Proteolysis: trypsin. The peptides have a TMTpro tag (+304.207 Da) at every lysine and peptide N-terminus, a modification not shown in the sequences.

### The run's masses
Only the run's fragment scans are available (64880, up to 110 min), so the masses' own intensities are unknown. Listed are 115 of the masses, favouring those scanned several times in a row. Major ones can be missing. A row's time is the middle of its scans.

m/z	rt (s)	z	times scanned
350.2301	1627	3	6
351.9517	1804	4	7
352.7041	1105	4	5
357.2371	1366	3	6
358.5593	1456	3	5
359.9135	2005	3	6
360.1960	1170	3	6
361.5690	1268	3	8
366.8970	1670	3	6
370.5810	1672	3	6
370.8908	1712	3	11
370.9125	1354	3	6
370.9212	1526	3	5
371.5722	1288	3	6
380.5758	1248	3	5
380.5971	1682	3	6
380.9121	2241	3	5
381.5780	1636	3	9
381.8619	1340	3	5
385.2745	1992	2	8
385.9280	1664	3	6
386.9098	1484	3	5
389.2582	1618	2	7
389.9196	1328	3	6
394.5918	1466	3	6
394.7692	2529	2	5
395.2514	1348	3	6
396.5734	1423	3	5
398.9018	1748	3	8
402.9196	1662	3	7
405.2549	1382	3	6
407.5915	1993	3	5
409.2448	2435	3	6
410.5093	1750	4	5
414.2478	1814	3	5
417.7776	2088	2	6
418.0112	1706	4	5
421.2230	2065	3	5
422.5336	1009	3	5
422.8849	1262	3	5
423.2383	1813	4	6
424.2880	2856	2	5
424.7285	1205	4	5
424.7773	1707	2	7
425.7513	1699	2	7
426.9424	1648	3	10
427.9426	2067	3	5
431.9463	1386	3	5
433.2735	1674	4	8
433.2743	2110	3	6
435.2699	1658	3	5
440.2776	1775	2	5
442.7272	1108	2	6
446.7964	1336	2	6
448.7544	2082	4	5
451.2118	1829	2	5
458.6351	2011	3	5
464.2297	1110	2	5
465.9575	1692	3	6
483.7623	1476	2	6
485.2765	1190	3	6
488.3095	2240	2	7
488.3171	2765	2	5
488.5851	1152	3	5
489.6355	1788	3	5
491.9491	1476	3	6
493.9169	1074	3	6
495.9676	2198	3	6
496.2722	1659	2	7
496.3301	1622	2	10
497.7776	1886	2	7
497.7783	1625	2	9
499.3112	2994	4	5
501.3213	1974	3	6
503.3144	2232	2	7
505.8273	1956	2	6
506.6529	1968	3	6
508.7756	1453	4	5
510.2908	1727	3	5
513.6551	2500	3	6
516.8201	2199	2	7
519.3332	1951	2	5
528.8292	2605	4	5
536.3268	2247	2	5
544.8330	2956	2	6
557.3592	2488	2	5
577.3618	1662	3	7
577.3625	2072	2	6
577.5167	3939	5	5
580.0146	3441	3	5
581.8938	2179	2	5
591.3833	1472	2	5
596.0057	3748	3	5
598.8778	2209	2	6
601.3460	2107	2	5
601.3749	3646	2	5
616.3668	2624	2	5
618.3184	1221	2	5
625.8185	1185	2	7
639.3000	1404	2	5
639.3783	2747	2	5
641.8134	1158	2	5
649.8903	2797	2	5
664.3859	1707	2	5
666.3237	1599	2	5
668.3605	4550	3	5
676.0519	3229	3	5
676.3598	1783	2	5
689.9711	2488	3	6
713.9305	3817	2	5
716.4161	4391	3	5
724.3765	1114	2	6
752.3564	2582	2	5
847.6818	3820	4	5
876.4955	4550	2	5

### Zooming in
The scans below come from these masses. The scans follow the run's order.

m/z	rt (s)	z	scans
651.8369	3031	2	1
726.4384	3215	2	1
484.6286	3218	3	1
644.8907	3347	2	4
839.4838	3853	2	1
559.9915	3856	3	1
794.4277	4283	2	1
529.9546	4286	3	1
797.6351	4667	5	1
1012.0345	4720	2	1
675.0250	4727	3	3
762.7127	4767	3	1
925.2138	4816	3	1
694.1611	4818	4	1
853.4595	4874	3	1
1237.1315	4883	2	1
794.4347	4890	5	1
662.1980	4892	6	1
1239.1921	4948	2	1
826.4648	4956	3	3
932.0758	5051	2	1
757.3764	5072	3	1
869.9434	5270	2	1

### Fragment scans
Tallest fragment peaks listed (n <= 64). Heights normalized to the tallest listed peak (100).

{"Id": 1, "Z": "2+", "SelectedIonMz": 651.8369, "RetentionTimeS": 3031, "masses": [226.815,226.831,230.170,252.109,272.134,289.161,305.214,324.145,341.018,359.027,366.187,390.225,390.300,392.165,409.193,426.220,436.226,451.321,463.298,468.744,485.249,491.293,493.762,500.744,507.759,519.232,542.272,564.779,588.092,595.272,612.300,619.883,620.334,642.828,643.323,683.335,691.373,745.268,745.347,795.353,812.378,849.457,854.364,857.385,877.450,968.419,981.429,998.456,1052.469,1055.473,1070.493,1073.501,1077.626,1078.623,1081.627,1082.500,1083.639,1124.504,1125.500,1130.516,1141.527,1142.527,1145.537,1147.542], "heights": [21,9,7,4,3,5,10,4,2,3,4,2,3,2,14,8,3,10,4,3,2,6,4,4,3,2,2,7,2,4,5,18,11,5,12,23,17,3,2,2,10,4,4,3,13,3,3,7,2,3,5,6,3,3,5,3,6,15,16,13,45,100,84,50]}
Explained peaks:
m/z 289.161: y2+ +NR
m/z 426.220: y3+ +H
m/z 612.300: y4+ +W
m/z 683.335: y5+ +A
m/z 812.378: y6+ +E
m/z 491.293: b1+ +W
m/z 620.334: b2+ +E
m/z 691.373: b3+ +A
m/z 877.450: b4+ +W
m/z 507.759: b5++ +H
m/z 564.779: b6++ +N
m/z 272.134: y2-NH3+
m/z 409.193: y3-NH3+
m/z 595.272: y4-NH3+
m/z 795.353: y6-NH3+
m/z 463.298: a1+
m/z 849.457: a4+
m/z 642.828: precursor-H2O++
m/z 643.323: precursor-NH3++
m/z 305.214: cleaved tag
Sequence: WEAWHNR
Match probability: 0.99
Alternatives: none close

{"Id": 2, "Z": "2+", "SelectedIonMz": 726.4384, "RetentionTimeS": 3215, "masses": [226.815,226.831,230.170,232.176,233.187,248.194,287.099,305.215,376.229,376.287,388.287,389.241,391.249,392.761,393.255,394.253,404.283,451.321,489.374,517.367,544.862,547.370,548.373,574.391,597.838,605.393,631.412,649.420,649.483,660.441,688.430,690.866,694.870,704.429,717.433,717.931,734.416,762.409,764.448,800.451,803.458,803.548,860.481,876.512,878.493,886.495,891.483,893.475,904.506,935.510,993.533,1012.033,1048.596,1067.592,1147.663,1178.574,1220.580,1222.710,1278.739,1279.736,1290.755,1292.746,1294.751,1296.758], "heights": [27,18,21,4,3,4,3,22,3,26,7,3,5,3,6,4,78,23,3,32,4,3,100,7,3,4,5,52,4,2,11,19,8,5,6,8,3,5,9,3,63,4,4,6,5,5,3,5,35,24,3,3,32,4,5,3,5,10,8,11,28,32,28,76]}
Explained peaks:
m/z 451.321: y1+ +K
m/z 548.373: y2+ +P
m/z 649.420: y3+ +T
m/z 764.448: y4+ +D
m/z 878.493: y5+ +N
m/z 935.510: y6+ +G
m/z 1048.596: y7+ +L
m/z 404.283: b1+ +V
m/z 517.367: b2+ +L
m/z 574.391: b3+ +G
m/z 688.430: b4+ +N
m/z 803.458: b5+ +D
m/z 904.506: b6+ +T
m/z 631.412: y3-H2O+
m/z 860.481: y5-H2O+
m/z 886.495: b6-H2O+
m/z 376.287: a1+
m/z 489.374: a2+
m/z 876.512: a6+
m/z 717.433: precursor-H2O++
m/z 717.931: precursor-NH3++
m/z 287.099: internal GND
m/z 305.215: cleaved tag
Sequence: VLGNDTPK
Match probability: 0.99
Alternatives: none close

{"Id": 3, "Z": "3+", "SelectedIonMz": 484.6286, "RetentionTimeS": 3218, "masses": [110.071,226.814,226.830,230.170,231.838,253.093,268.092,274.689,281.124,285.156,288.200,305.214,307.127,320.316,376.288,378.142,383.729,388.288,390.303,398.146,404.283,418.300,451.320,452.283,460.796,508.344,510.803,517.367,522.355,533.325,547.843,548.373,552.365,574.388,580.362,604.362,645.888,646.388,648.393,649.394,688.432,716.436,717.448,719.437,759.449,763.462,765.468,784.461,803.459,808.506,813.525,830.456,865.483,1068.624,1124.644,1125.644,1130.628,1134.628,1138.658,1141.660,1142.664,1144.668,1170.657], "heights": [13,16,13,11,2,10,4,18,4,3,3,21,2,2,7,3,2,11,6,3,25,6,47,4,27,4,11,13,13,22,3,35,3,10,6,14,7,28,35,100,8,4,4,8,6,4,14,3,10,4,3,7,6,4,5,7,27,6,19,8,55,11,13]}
Same neutral mass as scan 2, at another charge and at about the same time. The peaks in common include scan 2's b1+, b2+, b3+, b4+, b5+, y1+ and y2+.
Explained peaks:
m/z 451.320: y1+ +K
m/z 548.373: y2+ +P
m/z 274.689: y2++
m/z 404.283: b1+ +V
m/z 517.367: b2+ +L
m/z 574.388: b3+ +G
m/z 688.432: b4+ +N
m/z 803.459: b5+ +D
m/z 376.288: a1+
m/z 285.156: internal LGN
m/z 305.214: cleaved tag
Sequence: VLGNDTPK
Match probability: 0.99
Alternatives: none close

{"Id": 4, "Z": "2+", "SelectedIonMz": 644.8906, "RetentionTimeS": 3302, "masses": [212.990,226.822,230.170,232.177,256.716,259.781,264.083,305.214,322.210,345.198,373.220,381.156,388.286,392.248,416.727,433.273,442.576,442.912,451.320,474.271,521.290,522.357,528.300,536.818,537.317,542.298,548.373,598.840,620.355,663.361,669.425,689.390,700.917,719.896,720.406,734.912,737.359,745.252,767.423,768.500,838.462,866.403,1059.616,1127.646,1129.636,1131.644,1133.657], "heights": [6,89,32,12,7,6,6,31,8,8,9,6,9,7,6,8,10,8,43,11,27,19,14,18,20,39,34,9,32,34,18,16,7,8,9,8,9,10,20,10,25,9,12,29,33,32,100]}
Explained peaks: -
Sequence: no reliable match

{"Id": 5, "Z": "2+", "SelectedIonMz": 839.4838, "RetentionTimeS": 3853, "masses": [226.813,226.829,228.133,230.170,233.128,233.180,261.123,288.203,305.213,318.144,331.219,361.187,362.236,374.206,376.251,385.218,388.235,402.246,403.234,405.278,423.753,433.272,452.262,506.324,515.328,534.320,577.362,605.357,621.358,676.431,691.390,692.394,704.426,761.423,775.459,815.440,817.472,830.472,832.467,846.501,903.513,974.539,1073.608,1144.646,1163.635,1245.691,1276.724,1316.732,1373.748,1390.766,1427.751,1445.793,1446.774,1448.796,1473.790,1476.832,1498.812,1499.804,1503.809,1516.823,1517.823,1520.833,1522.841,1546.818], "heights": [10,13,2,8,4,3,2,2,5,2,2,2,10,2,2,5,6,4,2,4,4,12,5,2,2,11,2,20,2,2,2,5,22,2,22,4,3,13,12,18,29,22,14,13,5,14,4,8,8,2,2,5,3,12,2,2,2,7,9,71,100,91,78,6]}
Explained peaks:
m/z 288.203: y2+ +IR
m/z 402.246: y3+ +N
m/z 515.328: y4+ +I
m/z 832.467: y7+ +GPY
m/z 974.539: y9+ +AA
m/z 1073.608: y10+ +V
m/z 1144.646: y11+ +A
m/z 1245.691: y12+ +T
m/z 1316.732: y13+ +A
m/z 362.236: b1+ +G
m/z 433.272: b2+ +A
m/z 534.320: b3+ +T
m/z 605.357: b4+ +A
m/z 704.426: b5+ +V
m/z 775.459: b6+ +A
m/z 846.501: b7+ +A
m/z 903.513: b8+ +G
m/z 1163.635: b10+ +PY
m/z 1276.724: b11+ +I
m/z 1390.766: b12+ +N
m/z 385.218: y3-NH3+
m/z 815.440: y7-NH3+
m/z 1373.748: b12-NH3+
m/z 405.278: a2+
m/z 506.324: a3+
m/z 577.362: a4+
m/z 676.431: a5+
m/z 830.472: precursor-H2O++
m/z 318.144: internal GPY
m/z 374.206: internal PYI
m/z 305.213: cleaved tag
Sequence: GATAVAAGPYINIR
Match probability: 0.99
Alternatives: none close

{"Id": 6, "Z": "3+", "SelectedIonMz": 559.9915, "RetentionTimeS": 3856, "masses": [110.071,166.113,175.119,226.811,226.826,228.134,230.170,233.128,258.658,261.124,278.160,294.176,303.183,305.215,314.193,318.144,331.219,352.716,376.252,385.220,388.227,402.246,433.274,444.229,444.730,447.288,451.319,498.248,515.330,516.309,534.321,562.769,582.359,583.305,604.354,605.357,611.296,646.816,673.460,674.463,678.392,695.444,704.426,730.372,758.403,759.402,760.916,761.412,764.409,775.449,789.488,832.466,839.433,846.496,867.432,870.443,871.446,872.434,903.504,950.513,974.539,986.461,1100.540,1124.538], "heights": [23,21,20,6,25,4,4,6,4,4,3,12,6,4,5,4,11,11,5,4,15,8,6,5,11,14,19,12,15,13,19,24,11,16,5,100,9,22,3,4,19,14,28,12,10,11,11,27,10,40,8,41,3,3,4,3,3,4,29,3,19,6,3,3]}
Same neutral mass as scan 5, at another charge and at about the same time. The peaks in common include that scan's b3+, b4+, b5+, b7+, y3+, y4+, y7+ and y9+.
Explained peaks:
m/z 175.119: y1+ +R
m/z 402.246: y3+ +NI
m/z 515.330: y4+ +I
m/z 678.392: y5+ +Y
m/z 388.227: y6++ +P
m/z 832.466: y7+ +G
m/z 974.539: y9+ +AA
m/z 433.274: b2+ +GA
m/z 534.321: b3+ +T
m/z 605.357: b4+ +A
m/z 704.426: b5+ +V
m/z 846.496: b7+ +AA
m/z 385.220: y3-NH3+
m/z 516.309: b3-H2O+
m/z 228.134: internal IN
m/z 233.128: internal PY-CO
m/z 261.124: internal PY
m/z 318.144: internal GPY
m/z 305.215: cleaved tag
Sequence: GATAVAAGPYINIR
Match probability: 0.98
Alternatives: none close
Probably co-isolated: YDFHQEPAHILMK, 4+, precursor 560.06. Ions: y1+ 451.319, y2+ 582.359, b2+ 583.305, y3+ 695.444, b3+ 730.372, b4+ 867.432, b6+ 1124.538

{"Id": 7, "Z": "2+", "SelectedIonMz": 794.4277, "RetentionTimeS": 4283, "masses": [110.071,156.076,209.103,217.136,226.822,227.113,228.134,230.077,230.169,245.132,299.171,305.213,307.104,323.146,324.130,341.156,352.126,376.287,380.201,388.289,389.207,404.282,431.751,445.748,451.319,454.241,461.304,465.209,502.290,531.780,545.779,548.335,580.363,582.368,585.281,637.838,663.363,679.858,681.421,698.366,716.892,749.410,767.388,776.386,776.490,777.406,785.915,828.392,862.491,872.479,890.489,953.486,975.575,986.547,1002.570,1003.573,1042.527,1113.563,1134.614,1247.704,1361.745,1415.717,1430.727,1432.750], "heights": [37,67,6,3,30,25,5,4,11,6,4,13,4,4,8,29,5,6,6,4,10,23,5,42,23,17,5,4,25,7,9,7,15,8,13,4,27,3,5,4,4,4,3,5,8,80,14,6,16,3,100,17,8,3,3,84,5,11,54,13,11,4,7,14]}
Explained peaks:
m/z 156.076: y1+ +H
m/z 227.113: y2+ +A
m/z 341.156: y3+ +N
m/z 454.241: y4+ +I
m/z 585.281: y5+ +M
m/z 698.366: y6+ +L
m/z 404.282: b1+ +V
m/z 461.304: b2+ +G
m/z 548.335: b3+ +S
m/z 663.363: b4+ +D
m/z 777.406: b5+ +N
m/z 890.489: b6+ +L
m/z 1003.573: b7+ +L
m/z 1134.614: b8+ +M
m/z 1247.704: b9+ +I
m/z 1361.745: b10+ +N
m/z 209.103: y2-H2O+
m/z 323.146: y3-H2O+
m/z 324.130: y3-NH3+
m/z 872.479: b6-H2O+
m/z 986.547: b7-NH3+
m/z 376.287: a1+
m/z 749.410: a5+
m/z 862.491: a6+
m/z 975.575: a7+
m/z 785.915: precursor-NH3++
m/z 217.136: internal LM-CO
m/z 228.134: internal NL
m/z 230.077: internal DN
m/z 245.132: internal LM
m/z 299.171: internal INA
m/z 110.071: immonium H
m/z 305.213: cleaved tag
Sequence: VGSDNLLMINAH
Match probability: 0.99
Alternatives: none close

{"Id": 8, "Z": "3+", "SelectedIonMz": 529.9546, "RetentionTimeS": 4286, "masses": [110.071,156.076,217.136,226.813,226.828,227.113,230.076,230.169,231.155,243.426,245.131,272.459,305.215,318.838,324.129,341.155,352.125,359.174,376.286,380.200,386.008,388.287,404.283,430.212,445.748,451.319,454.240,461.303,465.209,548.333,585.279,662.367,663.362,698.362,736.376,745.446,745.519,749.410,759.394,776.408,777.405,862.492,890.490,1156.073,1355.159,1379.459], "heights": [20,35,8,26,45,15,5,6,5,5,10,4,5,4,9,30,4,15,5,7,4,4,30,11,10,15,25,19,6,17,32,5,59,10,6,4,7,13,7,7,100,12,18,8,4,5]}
The same neutral mass as scan 7, at another charge and at about the same time. Shared peaks include that scan's b5+, b6+, y1+, y2+, y3+, y4+, y5+ and y6+.
Explained peaks:
m/z 156.076: y1+ +H
m/z 227.113: y2+ +A
m/z 341.155: y3+ +N
m/z 454.240: y4+ +I
m/z 585.279: y5+ +M
m/z 698.362: y6+ +L
m/z 404.283: b1+ +V
m/z 461.303: b2+ +G
m/z 548.333: b3+ +S
m/z 663.362: b4+ +D
m/z 777.405: b5+ +N
m/z 890.490: b6+ +L
m/z 324.129: y3-NH3+
m/z 759.394: b5-H2O+
m/z 376.286: a1+
m/z 749.410: a5+
m/z 862.492: a6+
m/z 217.136: internal LM-CO
m/z 230.076: internal DN
m/z 245.131: internal LM
m/z 359.174: internal MIN
m/z 430.212: internal MINA
m/z 110.071: immonium H
m/z 305.215: cleaved tag
Sequence: VGSDNLLMINAH
Match probability: 0.99
Alternatives: none close

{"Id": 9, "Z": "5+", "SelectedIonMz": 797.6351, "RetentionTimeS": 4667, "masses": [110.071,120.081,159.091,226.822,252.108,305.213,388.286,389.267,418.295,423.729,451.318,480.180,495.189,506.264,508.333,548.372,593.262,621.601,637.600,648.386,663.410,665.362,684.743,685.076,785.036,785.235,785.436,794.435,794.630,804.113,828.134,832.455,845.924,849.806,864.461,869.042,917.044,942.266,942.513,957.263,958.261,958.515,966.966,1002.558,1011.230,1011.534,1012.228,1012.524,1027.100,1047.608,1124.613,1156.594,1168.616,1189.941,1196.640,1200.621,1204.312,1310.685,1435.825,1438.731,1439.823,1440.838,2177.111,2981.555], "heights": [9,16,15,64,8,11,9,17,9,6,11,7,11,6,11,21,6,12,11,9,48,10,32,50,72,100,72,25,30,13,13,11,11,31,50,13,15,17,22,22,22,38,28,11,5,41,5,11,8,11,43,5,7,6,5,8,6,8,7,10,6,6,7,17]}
Explained peaks:
m/z 451.318: y1+ +K
m/z 389.267: y4++ +GIR
m/z 508.333: y8+++
m/z 869.042: y10++ +VD
m/z 684.743: y13+++ +PM[+15.9949]A
m/z 418.295: b1+ +I
m/z 648.386: b3+ +TE
m/z 864.461: b5+ +SE
m/z 1011.534: b6+ +F
m/z 1124.613: b7+ +L
m/z 1310.685: b8+ +W
m/z 1438.731: b9+ +Q
m/z 966.966: b13++
m/z 1196.640: y16-NH3++
m/z 495.189: internal HNQD
m/z 110.071: immonium H
m/z 120.081: immonium F
m/z 159.091: immonium W
m/z 305.213: cleaved tag
m/z 685.076: y13+++ isotope
Sequence: ITESEFLWQHNQDPM[+15.9949]AVDKLAEGIRK
Match probability: 0.90
Alternatives: none close

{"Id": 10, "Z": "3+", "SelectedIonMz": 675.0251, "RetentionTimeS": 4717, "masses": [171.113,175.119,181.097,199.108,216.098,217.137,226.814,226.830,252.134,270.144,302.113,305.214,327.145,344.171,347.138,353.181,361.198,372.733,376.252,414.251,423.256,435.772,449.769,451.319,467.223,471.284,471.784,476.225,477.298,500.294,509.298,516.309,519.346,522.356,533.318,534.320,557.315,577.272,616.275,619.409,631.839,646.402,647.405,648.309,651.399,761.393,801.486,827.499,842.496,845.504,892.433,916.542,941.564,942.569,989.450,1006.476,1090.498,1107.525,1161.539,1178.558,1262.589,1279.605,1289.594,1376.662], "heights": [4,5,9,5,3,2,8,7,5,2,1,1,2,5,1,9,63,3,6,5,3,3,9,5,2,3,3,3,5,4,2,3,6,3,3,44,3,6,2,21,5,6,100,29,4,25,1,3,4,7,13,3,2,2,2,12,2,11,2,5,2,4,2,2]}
Explained peaks:
m/z 175.119: y1+ +R
m/z 361.198: y2+ +W
m/z 476.225: y3+ +D
m/z 577.272: y4+ +T
m/z 648.309: y5+ +A
m/z 761.393: y6+ +I
m/z 892.433: y7+ +M
m/z 1006.476: y8+ +N
m/z 1107.525: y9+ +T
m/z 1178.558: y10+ +A
m/z 1279.605: y11+ +T
m/z 1376.662: y12+ +P
m/z 376.252: b1+ +A
m/z 477.298: b2+ +T
m/z 534.320: b3+ +G
m/z 647.405: b4+ +L
m/z 845.504: b6+ +PT
m/z 916.542: b7+ +A
m/z 344.171: y2-NH3+
m/z 989.450: y8-NH3+
m/z 1090.498: y9-NH3+
m/z 1161.539: y10-NH3+
m/z 1262.589: y11-NH3+
m/z 516.309: b3-H2O+
m/z 827.499: b6-H2O+
m/z 619.409: a4+
m/z 171.113: internal GL
m/z 181.097: internal PT-H2O
m/z 199.108: internal PT
m/z 216.098: internal TN
m/z 252.134: internal PTA-H2O
m/z 270.144: internal PTA
m/z 302.113: internal DW
m/z 347.138: internal TNM
m/z 616.275: internal PTATNM
m/z 305.214: cleaved tag
Sequence: ATGLPTATNMIATDWR
Match probability: 0.99
Alternatives: none close

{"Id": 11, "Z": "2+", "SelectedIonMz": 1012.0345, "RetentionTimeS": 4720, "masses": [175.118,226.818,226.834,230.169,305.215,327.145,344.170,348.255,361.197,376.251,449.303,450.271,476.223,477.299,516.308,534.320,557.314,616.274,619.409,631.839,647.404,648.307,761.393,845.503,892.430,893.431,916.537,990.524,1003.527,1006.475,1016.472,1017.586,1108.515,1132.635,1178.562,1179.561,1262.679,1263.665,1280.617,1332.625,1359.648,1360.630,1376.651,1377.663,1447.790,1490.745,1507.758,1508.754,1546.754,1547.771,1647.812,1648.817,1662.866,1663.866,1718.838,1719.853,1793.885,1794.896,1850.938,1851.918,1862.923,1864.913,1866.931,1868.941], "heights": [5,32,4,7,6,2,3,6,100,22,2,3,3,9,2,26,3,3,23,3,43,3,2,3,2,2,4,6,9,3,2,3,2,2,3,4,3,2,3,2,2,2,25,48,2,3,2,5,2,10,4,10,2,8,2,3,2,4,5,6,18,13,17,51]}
Same neutral mass as scan 10, in a different charge state and at about the same time. Shared peaks include that scan's y2+, y3+, y5+, y6+, y7+, y8+, y10+ and y12+.
Explained peaks:
m/z 175.118: y1+ +R
m/z 361.197: y2+ +W
m/z 476.223: y3+ +D
m/z 648.307: y5+ +AT
m/z 761.393: y6+ +I
m/z 892.430: y7+ +M
m/z 1006.475: y8+ +N
m/z 1178.562: y10+ +AT
m/z 1376.651: y12+ +PT
m/z 1546.754: y14+ +GL
m/z 1647.812: y15+ +T
m/z 376.251: b1+ +A
m/z 477.299: b2+ +T
m/z 534.320: b3+ +G
m/z 647.404: b4+ +L
m/z 845.503: b6+ +PT
m/z 916.537: b7+ +A
m/z 1017.586: b8+ +T
m/z 1262.679: b10+ +NM
m/z 1662.866: b14+
m/z 344.170: y2-NH3+
m/z 1359.648: y12-NH3+
m/z 516.308: b3-H2O+
m/z 348.255: a1+
m/z 449.303: a2+
m/z 619.409: a4+
m/z 1003.527: precursor-NH3++
m/z 616.274: internal PTATNM
m/z 305.215: cleaved tag
m/z 893.431: y7+ isotope
m/z 1179.561: y10+ isotope
Sequence: ATGLPTATNMIATDWR
Match probability: 0.99
Alternatives: none close

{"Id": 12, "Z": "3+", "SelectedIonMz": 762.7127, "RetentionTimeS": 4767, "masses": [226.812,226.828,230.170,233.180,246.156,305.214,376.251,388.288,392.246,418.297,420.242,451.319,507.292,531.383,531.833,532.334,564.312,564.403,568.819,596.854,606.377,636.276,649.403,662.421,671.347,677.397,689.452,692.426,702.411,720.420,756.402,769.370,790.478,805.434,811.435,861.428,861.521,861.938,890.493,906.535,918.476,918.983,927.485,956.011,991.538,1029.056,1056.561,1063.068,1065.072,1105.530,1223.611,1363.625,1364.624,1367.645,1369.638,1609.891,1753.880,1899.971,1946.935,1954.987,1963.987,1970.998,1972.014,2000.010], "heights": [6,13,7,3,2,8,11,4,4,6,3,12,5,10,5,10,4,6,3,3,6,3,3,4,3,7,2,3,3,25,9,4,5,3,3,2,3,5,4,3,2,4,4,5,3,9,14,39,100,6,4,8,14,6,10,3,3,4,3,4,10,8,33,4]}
Explained peaks:
m/z 246.156: y2+ +AR
m/z 636.276: y5+ +M[+15.9949]NE
m/z 418.297: b1+ +I
m/z 531.383: b2+ +I
m/z 662.421: b3+ +M
m/z 790.478: b4+ +Q
m/z 861.521: b5+ +A
m/z 671.347: y6-CH4SO+
m/z 305.214: cleaved tag
Sequence: IIMQAFDADGNAVM[+15.9949]NEAR
Match probability: 0.90
Alternatives: none close

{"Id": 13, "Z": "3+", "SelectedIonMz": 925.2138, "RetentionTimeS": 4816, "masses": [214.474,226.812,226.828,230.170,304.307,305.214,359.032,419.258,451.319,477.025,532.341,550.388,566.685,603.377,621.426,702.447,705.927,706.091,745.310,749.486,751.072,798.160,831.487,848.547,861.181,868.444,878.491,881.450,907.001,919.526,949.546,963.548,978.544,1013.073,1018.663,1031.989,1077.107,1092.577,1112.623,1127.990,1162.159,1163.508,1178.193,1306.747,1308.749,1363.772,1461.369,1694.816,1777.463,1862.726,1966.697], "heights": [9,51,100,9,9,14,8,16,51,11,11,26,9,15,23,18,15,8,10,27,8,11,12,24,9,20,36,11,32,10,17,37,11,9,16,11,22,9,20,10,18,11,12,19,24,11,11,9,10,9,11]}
Explained peaks:
m/z 451.319: y1+ +K
m/z 550.388: y2+ +V
m/z 621.426: y3+ +A
m/z 749.486: y4+ +Q
m/z 848.547: y5+ +V
m/z 1018.663: y7+ +GI
m/z 1363.772: y10+ +TED
m/z 1178.193: y16++
m/z 419.258: b1+ +N
m/z 532.341: b2+ +L
m/z 603.377: b3+ +A
m/z 702.447: b4+ +V
m/z 831.487: b5+ +E
m/z 705.927: b7++ +FK
m/z 878.491: b10++ +TED
m/z 907.001: b11++ +G
m/z 963.548: b12++ +I
m/z 1013.073: b13++ +V
m/z 1077.107: b14++ +Q
m/z 1112.623: b15++ +A
m/z 1162.159: b16++ +V
m/z 919.526: precursor-NH3+++
m/z 305.214: cleaved tag
Sequence: NLAVEFKTEDGIVQAVK
Match probability: 0.99
Alternatives: none close

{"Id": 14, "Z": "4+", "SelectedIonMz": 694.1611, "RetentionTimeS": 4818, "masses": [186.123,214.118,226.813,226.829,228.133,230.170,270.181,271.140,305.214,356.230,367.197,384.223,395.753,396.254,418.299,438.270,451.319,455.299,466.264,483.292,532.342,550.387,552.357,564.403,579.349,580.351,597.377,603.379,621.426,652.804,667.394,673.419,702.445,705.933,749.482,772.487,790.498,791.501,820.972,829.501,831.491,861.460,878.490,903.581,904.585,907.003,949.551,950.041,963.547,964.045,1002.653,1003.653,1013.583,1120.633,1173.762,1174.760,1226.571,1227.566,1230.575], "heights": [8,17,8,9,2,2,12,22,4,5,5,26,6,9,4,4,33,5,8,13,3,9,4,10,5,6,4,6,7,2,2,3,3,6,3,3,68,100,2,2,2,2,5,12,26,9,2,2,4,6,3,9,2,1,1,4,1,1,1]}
Same neutral mass as scan 13, at another charge and at about the same time. The peaks in common include scan 13's b7++, b10++, b11++, b12++, y1+, y2+, y3+ and y4+.
Explained peaks:
m/z 451.319: y1+ +K
m/z 550.387: y2+ +V
m/z 621.426: y3+ +A
m/z 749.482: y4+ +Q
m/z 532.342: b2+ +NL
m/z 603.379: b3+ +A
m/z 702.445: b4+ +V
m/z 831.491: b5+ +E
m/z 705.933: b7++ +FK
m/z 820.972: b9++ +TE
m/z 878.490: b10++ +D
m/z 907.003: b11++ +G
m/z 963.547: b12++ +I
m/z 305.214: cleaved tag
m/z 964.045: b12++ isotope
Sequence: NLAVEFKTEDGIVQAVK
Match probability: 0.98
Alternatives: none close

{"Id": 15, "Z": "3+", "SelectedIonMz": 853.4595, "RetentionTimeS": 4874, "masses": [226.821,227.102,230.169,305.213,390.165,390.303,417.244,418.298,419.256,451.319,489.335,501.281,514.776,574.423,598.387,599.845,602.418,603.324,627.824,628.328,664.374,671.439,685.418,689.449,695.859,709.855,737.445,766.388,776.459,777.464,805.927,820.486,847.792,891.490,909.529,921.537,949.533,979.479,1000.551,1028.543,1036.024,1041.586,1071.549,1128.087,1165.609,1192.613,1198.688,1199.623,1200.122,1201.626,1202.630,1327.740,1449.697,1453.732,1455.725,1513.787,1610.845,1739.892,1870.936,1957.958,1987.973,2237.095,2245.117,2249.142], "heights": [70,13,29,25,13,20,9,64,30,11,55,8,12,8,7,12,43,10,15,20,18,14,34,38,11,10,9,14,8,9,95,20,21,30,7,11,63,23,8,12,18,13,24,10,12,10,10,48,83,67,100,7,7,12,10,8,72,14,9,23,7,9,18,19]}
Explained peaks:
m/z 598.387: y2+ +KF
m/z 685.418: y3+ +S
m/z 1041.586: y6+ +DQI
m/z 419.256: b1+ +N
m/z 776.459: b4+ +PFI
m/z 891.490: b5+ +D
m/z 1028.543: b6+ +H
m/z 514.776: b6++
m/z 627.824: b8++ +PE
m/z 909.529: y5-NH3+
m/z 1000.551: a6+
m/z 305.213: cleaved tag
m/z 628.328: b8++ isotope
m/z 777.464: b4+ isotope
Sequence: NPFIDHPEYVDQISKF via the M+1 peak
Match probability: 0.90
Alternatives: none close

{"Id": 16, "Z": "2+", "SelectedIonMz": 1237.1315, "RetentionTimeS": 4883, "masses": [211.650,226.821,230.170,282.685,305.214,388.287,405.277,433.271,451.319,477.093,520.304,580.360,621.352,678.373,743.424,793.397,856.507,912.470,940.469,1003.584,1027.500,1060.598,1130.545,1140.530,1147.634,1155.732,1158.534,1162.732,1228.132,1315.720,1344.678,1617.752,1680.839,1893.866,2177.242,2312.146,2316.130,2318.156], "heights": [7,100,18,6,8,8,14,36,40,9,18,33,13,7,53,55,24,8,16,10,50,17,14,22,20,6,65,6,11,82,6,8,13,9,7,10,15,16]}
Explained peaks:
m/z 451.319: y1+ +K
m/z 580.360: y2+ +E
m/z 743.424: y3+ +Y
m/z 856.507: y4+ +L
m/z 1003.584: y5+ +F
m/z 1060.598: y6+ +G
m/z 1147.634: y7+ +S
m/z 1315.720: y9+ +PA
m/z 433.271: b1+ +Q
m/z 520.304: b2+ +S
m/z 621.352: b3+ +T
m/z 678.373: b4+ +G
m/z 793.397: b5+ +D
m/z 940.469: b6+ +F
m/z 1027.500: b7+ +S
m/z 1158.534: b8+ +M
m/z 1617.752: b13+
m/z 1140.530: b8-H2O+
m/z 405.277: a1+
m/z 912.470: a6+
m/z 1130.545: a8+
m/z 1228.132: precursor-H2O++
m/z 305.214: cleaved tag
Sequence: QSTGDFSMPASGFLYEK
Match probability: 0.99
Alternatives: none close

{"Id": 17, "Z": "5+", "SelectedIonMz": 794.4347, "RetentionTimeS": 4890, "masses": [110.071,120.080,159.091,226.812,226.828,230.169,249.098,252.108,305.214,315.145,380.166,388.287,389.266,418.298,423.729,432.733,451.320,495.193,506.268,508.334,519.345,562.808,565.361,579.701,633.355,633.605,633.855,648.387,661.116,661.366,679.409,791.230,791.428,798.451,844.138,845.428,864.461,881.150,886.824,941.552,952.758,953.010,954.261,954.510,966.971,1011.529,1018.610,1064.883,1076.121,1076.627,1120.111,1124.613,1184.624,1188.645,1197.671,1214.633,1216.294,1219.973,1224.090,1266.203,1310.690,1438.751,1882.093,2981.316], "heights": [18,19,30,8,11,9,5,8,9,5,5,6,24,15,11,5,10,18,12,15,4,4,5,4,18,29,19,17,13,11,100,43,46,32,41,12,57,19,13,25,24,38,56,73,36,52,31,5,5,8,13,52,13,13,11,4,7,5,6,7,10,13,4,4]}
Compared with scan 9, this peptide measures about 16.00 Da lighter. Shared peaks include scan 9's b6+, b7+, b8+, b9+, b13++, y1+, y4++ and y8+++. Moved by the same mass, divided by the ion's charge: scan 9's y13+++ to 679.409.
Explained peaks:
m/z 451.320: y1+ +K
m/z 389.266: y4++ +GIR
m/z 508.334: y8+++
m/z 579.701: y10+++ +VD
m/z 1018.610: y13++ +PMA
m/z 679.409: y13+++
m/z 1076.121: y14++ +D
m/z 798.451: y16+++ +NQ
m/z 844.138: y17+++ +H
m/z 886.824: y18+++ +Q
m/z 418.298: b1+ +I
m/z 519.345: b2+ +T
m/z 648.387: b3+ +E
m/z 864.461: b5+ +SE
m/z 1011.529: b6+ +F
m/z 1124.613: b7+ +L
m/z 1310.690: b8+ +W
m/z 1438.751: b9+ +Q
m/z 845.428: b11++ +HN
m/z 966.971: b13++ +QD
m/z 252.108: internal HN
m/z 315.145: internal WQ
m/z 380.166: internal QHN
m/z 495.193: internal HNQD
m/z 110.071: immonium H
m/z 120.080: immonium F
m/z 159.091: immonium W
m/z 305.214: cleaved tag
m/z 1076.627: y14++ isotope
Sequence: ITESEFLWQHNQDPMAVDKLAEGIRK
Match probability: 0.99
Alternatives: none close

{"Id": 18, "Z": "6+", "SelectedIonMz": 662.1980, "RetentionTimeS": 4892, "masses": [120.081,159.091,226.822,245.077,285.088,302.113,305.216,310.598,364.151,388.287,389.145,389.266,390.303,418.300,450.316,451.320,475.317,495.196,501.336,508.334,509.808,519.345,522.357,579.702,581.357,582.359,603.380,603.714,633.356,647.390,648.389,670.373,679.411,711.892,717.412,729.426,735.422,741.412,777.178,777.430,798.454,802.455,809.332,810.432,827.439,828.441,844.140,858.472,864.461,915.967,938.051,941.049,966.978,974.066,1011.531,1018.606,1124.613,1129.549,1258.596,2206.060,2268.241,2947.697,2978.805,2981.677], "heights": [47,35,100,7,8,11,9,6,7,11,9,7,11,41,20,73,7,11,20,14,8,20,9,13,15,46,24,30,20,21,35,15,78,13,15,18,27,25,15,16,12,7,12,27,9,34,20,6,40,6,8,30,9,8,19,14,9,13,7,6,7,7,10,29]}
The same neutral mass as scan 17, at another charge and at about the same time. Shared peaks include that scan's y1+, y4++, y8+++, y10+++, y13++, y13+++, y16+++ and y17+++.
Explained peaks:
m/z 451.320: y1+ +K
m/z 389.266: y4++ +GIR
m/z 508.334: y8+++
m/z 579.702: y10+++ +VD
m/z 603.380: y11+++ +A
m/z 1018.606: y13++ +PM
m/z 679.411: y13+++
m/z 798.454: y16+++ +NQD
m/z 844.140: y17+++ +H
m/z 418.300: b1+ +I
m/z 519.345: b2+ +T
m/z 648.389: b3+ +E
m/z 735.422: b4+ +S
m/z 864.461: b5+ +E
m/z 1011.531: b6+ +F
m/z 1124.613: b7+ +L
m/z 966.978: b13++
m/z 501.336: b2-H2O+
m/z 717.412: b4-H2O+
m/z 390.303: a1+
m/z 364.151: internal SEF
m/z 495.196: internal HNQD
m/z 120.081: immonium F
m/z 159.091: immonium W
m/z 305.216: cleaved tag
m/z 603.714: y11+++ isotope
Sequence: ITESEFLWQHNQDPMAVDKLAEGIRK
Match probability: 0.99
Alternatives: none close
Probably co-isolated: TTYASWDEFMK, 3+, precursor 663.01. Ions: y2+ 582.359, b3+ 670.373, y3+ 729.426, b4+ 741.412, b5+ 828.441, y4+ 858.472, b7+ 1129.549, b8+ 1258.596

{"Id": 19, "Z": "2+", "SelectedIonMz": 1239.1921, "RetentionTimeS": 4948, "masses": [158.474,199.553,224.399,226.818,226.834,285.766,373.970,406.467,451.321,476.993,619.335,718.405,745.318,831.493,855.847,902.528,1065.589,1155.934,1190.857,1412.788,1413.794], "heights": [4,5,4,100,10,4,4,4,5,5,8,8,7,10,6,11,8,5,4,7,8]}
Explained peaks:
m/z 451.321: y1+ +K
m/z 1412.788: y10+
m/z 619.335: b3+ +GEQ
m/z 718.405: b4+ +V
m/z 831.493: b5+ +L
m/z 902.528: b6+ +A
m/z 1065.589: b7+ +Y
m/z 1413.794: y10+ isotope
Sequence: GEQVLAYPGTTLYSLEK
Match probability: 0.90
Alternatives: none close

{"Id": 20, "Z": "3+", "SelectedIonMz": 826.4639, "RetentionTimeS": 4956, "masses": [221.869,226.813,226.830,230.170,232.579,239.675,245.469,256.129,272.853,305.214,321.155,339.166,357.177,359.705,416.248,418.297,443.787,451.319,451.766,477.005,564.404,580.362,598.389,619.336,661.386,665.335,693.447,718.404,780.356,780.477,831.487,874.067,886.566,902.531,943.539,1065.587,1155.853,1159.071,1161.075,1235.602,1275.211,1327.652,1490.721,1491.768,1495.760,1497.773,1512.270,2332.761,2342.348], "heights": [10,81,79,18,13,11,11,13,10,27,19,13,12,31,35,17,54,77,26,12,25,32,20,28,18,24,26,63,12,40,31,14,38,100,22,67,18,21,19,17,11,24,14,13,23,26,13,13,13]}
The same neutral mass as scan 19, at another charge and at about the same time. The peaks in common include that scan's b3+, b4+, b5+, b6+, b7+ and y1+.
Explained peaks:
m/z 451.319: y1+ +K
m/z 580.362: y2+ +E
m/z 693.447: y3+ +L
m/z 780.477: y4+ +S
m/z 943.539: y5+ +Y
m/z 619.336: b3+ +GEQ
m/z 718.404: b4+ +V
m/z 831.487: b5+ +L
m/z 902.531: b6+ +A
m/z 1065.587: b7+ +Y
m/z 256.129: internal PGT
m/z 339.166: internal EQV-H2O
m/z 357.177: internal EQV
m/z 305.214: cleaved tag
Sequence: GEQVLAYPGTTLYSLEK
Match probability: 0.99
Alternatives: none close

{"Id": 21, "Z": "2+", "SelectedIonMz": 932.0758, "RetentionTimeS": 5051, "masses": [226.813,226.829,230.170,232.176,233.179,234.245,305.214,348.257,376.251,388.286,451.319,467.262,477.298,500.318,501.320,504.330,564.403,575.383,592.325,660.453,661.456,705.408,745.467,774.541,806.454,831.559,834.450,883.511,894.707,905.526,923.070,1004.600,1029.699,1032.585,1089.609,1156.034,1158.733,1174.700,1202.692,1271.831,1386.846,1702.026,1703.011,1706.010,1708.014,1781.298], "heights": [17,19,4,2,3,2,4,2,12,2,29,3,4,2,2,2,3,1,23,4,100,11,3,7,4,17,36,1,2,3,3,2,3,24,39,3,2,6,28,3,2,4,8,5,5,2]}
Explained peaks:
m/z 451.319: y1+ +K
m/z 564.403: y2+ +L
m/z 661.456: y3+ +P
m/z 774.541: y4+ +I
m/z 831.559: y5+ +G
m/z 1029.699: y7+ +VV
m/z 1158.733: y8+ +E
m/z 1271.831: y9+ +L
m/z 1386.846: y10+ +D
m/z 376.251: b1+ +A
m/z 477.298: b2+ +T
m/z 592.325: b3+ +D
m/z 705.408: b4+ +L
m/z 834.450: b5+ +E
m/z 1032.585: b7+ +VV
m/z 1089.609: b8+ +G
m/z 1202.692: b9+ +I
m/z 348.257: a1+
m/z 806.454: a5+
m/z 1174.700: a9+
m/z 923.070: precursor-H2O++
m/z 305.214: cleaved tag
Sequence: ATDLEVVGIPLK
Match probability: 0.99
Alternatives: none close

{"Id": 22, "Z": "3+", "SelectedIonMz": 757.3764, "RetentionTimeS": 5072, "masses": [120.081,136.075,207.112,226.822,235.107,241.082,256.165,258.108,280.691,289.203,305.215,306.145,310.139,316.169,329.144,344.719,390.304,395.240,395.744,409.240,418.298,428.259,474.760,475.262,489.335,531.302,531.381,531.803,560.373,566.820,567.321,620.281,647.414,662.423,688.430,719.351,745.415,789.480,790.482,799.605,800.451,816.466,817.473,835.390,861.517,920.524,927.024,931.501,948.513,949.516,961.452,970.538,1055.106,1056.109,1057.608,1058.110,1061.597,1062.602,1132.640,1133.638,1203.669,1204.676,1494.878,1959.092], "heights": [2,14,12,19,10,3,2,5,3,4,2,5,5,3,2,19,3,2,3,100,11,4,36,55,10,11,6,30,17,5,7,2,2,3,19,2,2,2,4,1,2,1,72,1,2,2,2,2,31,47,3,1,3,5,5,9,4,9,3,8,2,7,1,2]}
Relative to scan 12, the neutral mass is about 16.01 Da lighter. The peaks in common include scan 12's b1+, b2+, b3+, b4+ and b5+. Shifted by that mass: scan 12's y5+ to 620.281.
Explained peaks:
m/z 620.281: y5+
m/z 719.351: y6+ +V
m/z 961.452: y9+ +GNA
m/z 418.298: b1+ +I
m/z 531.381: b2+ +I
m/z 662.423: b3+ +M
m/z 790.482: b4+ +Q
m/z 861.517: b5+ +A
m/z 390.304: a1+
m/z 120.081: immonium F
m/z 305.215: cleaved tag
Sequence: IIMQAFDADGNAVMNEAR
Match probability: 0.90
Alternatives: none close

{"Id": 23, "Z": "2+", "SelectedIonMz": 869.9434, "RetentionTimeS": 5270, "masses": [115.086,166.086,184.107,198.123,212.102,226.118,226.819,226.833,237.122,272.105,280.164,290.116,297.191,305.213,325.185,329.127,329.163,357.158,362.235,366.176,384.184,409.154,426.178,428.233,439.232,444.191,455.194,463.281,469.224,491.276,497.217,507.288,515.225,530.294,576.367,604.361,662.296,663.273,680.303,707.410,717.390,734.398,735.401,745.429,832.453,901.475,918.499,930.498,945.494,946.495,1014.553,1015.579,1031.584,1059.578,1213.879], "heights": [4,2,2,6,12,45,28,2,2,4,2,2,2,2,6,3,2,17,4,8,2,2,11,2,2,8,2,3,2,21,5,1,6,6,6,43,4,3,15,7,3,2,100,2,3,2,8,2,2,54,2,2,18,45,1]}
Explained peaks:
m/z 166.086: y1+ +F
m/z 237.122: y2+ +A
m/z 455.194: y4+ +MS
m/z 680.303: y6+ +PQ
m/z 362.235: b1+ +G
m/z 491.276: b2+ +E
m/z 604.361: b3+ +I
m/z 735.401: b4+ +M
m/z 832.453: b5+ +P
m/z 946.495: b6+ +N
m/z 1059.578: b7+ +I
m/z 662.296: y6-H2O+
m/z 663.273: y6-NH3+
m/z 717.390: b4-H2O+
m/z 463.281: a2+
m/z 576.367: a3+
m/z 707.410: a4+
m/z 918.499: a6+
m/z 1031.584: a7+
m/z 184.107: internal PN-CO
m/z 198.123: internal PQ-CO
m/z 212.102: internal PN
m/z 226.118: internal PQ
m/z 272.105: internal MSA-H2O
m/z 290.116: internal MSA
m/z 325.185: internal PNI
m/z 357.158: internal PQM
m/z 444.191: internal PQMS
m/z 515.225: internal PQMSA
m/z 305.213: cleaved tag
Sequence: GEIMPNIPQMSAF
Match probability: 0.99
Alternatives: none close

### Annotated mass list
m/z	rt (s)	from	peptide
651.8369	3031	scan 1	WEAWHNR
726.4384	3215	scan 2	VLGNDTPK
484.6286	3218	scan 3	VLGNDTPK
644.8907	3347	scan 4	no label
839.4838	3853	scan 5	GATAVAAGPYINIR
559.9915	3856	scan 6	GATAVAAGPYINIR
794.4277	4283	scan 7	VGSDNLLMINAH
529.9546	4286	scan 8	VGSDNLLMINAH
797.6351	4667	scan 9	ITESEFLWQHNQDPM[+15.9949]AVDKLAEGIRK
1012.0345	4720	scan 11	ATGLPTATNMIATDWR
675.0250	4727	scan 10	ATGLPTATNMIATDWR
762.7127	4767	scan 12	IIMQAFDADGNAVM[+15.9949]NEAR
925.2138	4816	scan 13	NLAVEFKTEDGIVQAVK
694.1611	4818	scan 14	NLAVEFKTEDGIVQAVK
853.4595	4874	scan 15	NPFIDHPEYVDQISKF via the M+1 peak
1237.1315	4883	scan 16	QSTGDFSMPASGFLYEK
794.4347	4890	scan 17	ITESEFLWQHNQDPMAVDKLAEGIRK
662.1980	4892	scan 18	ITESEFLWQHNQDPMAVDKLAEGIRK
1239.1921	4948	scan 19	GEQVLAYPGTTLYSLEK
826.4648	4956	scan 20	GEQVLAYPGTTLYSLEK
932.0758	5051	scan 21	ATDLEVVGIPLK
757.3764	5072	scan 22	IIMQAFDADGNAVMNEAR
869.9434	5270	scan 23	GEIMPNIPQMSAF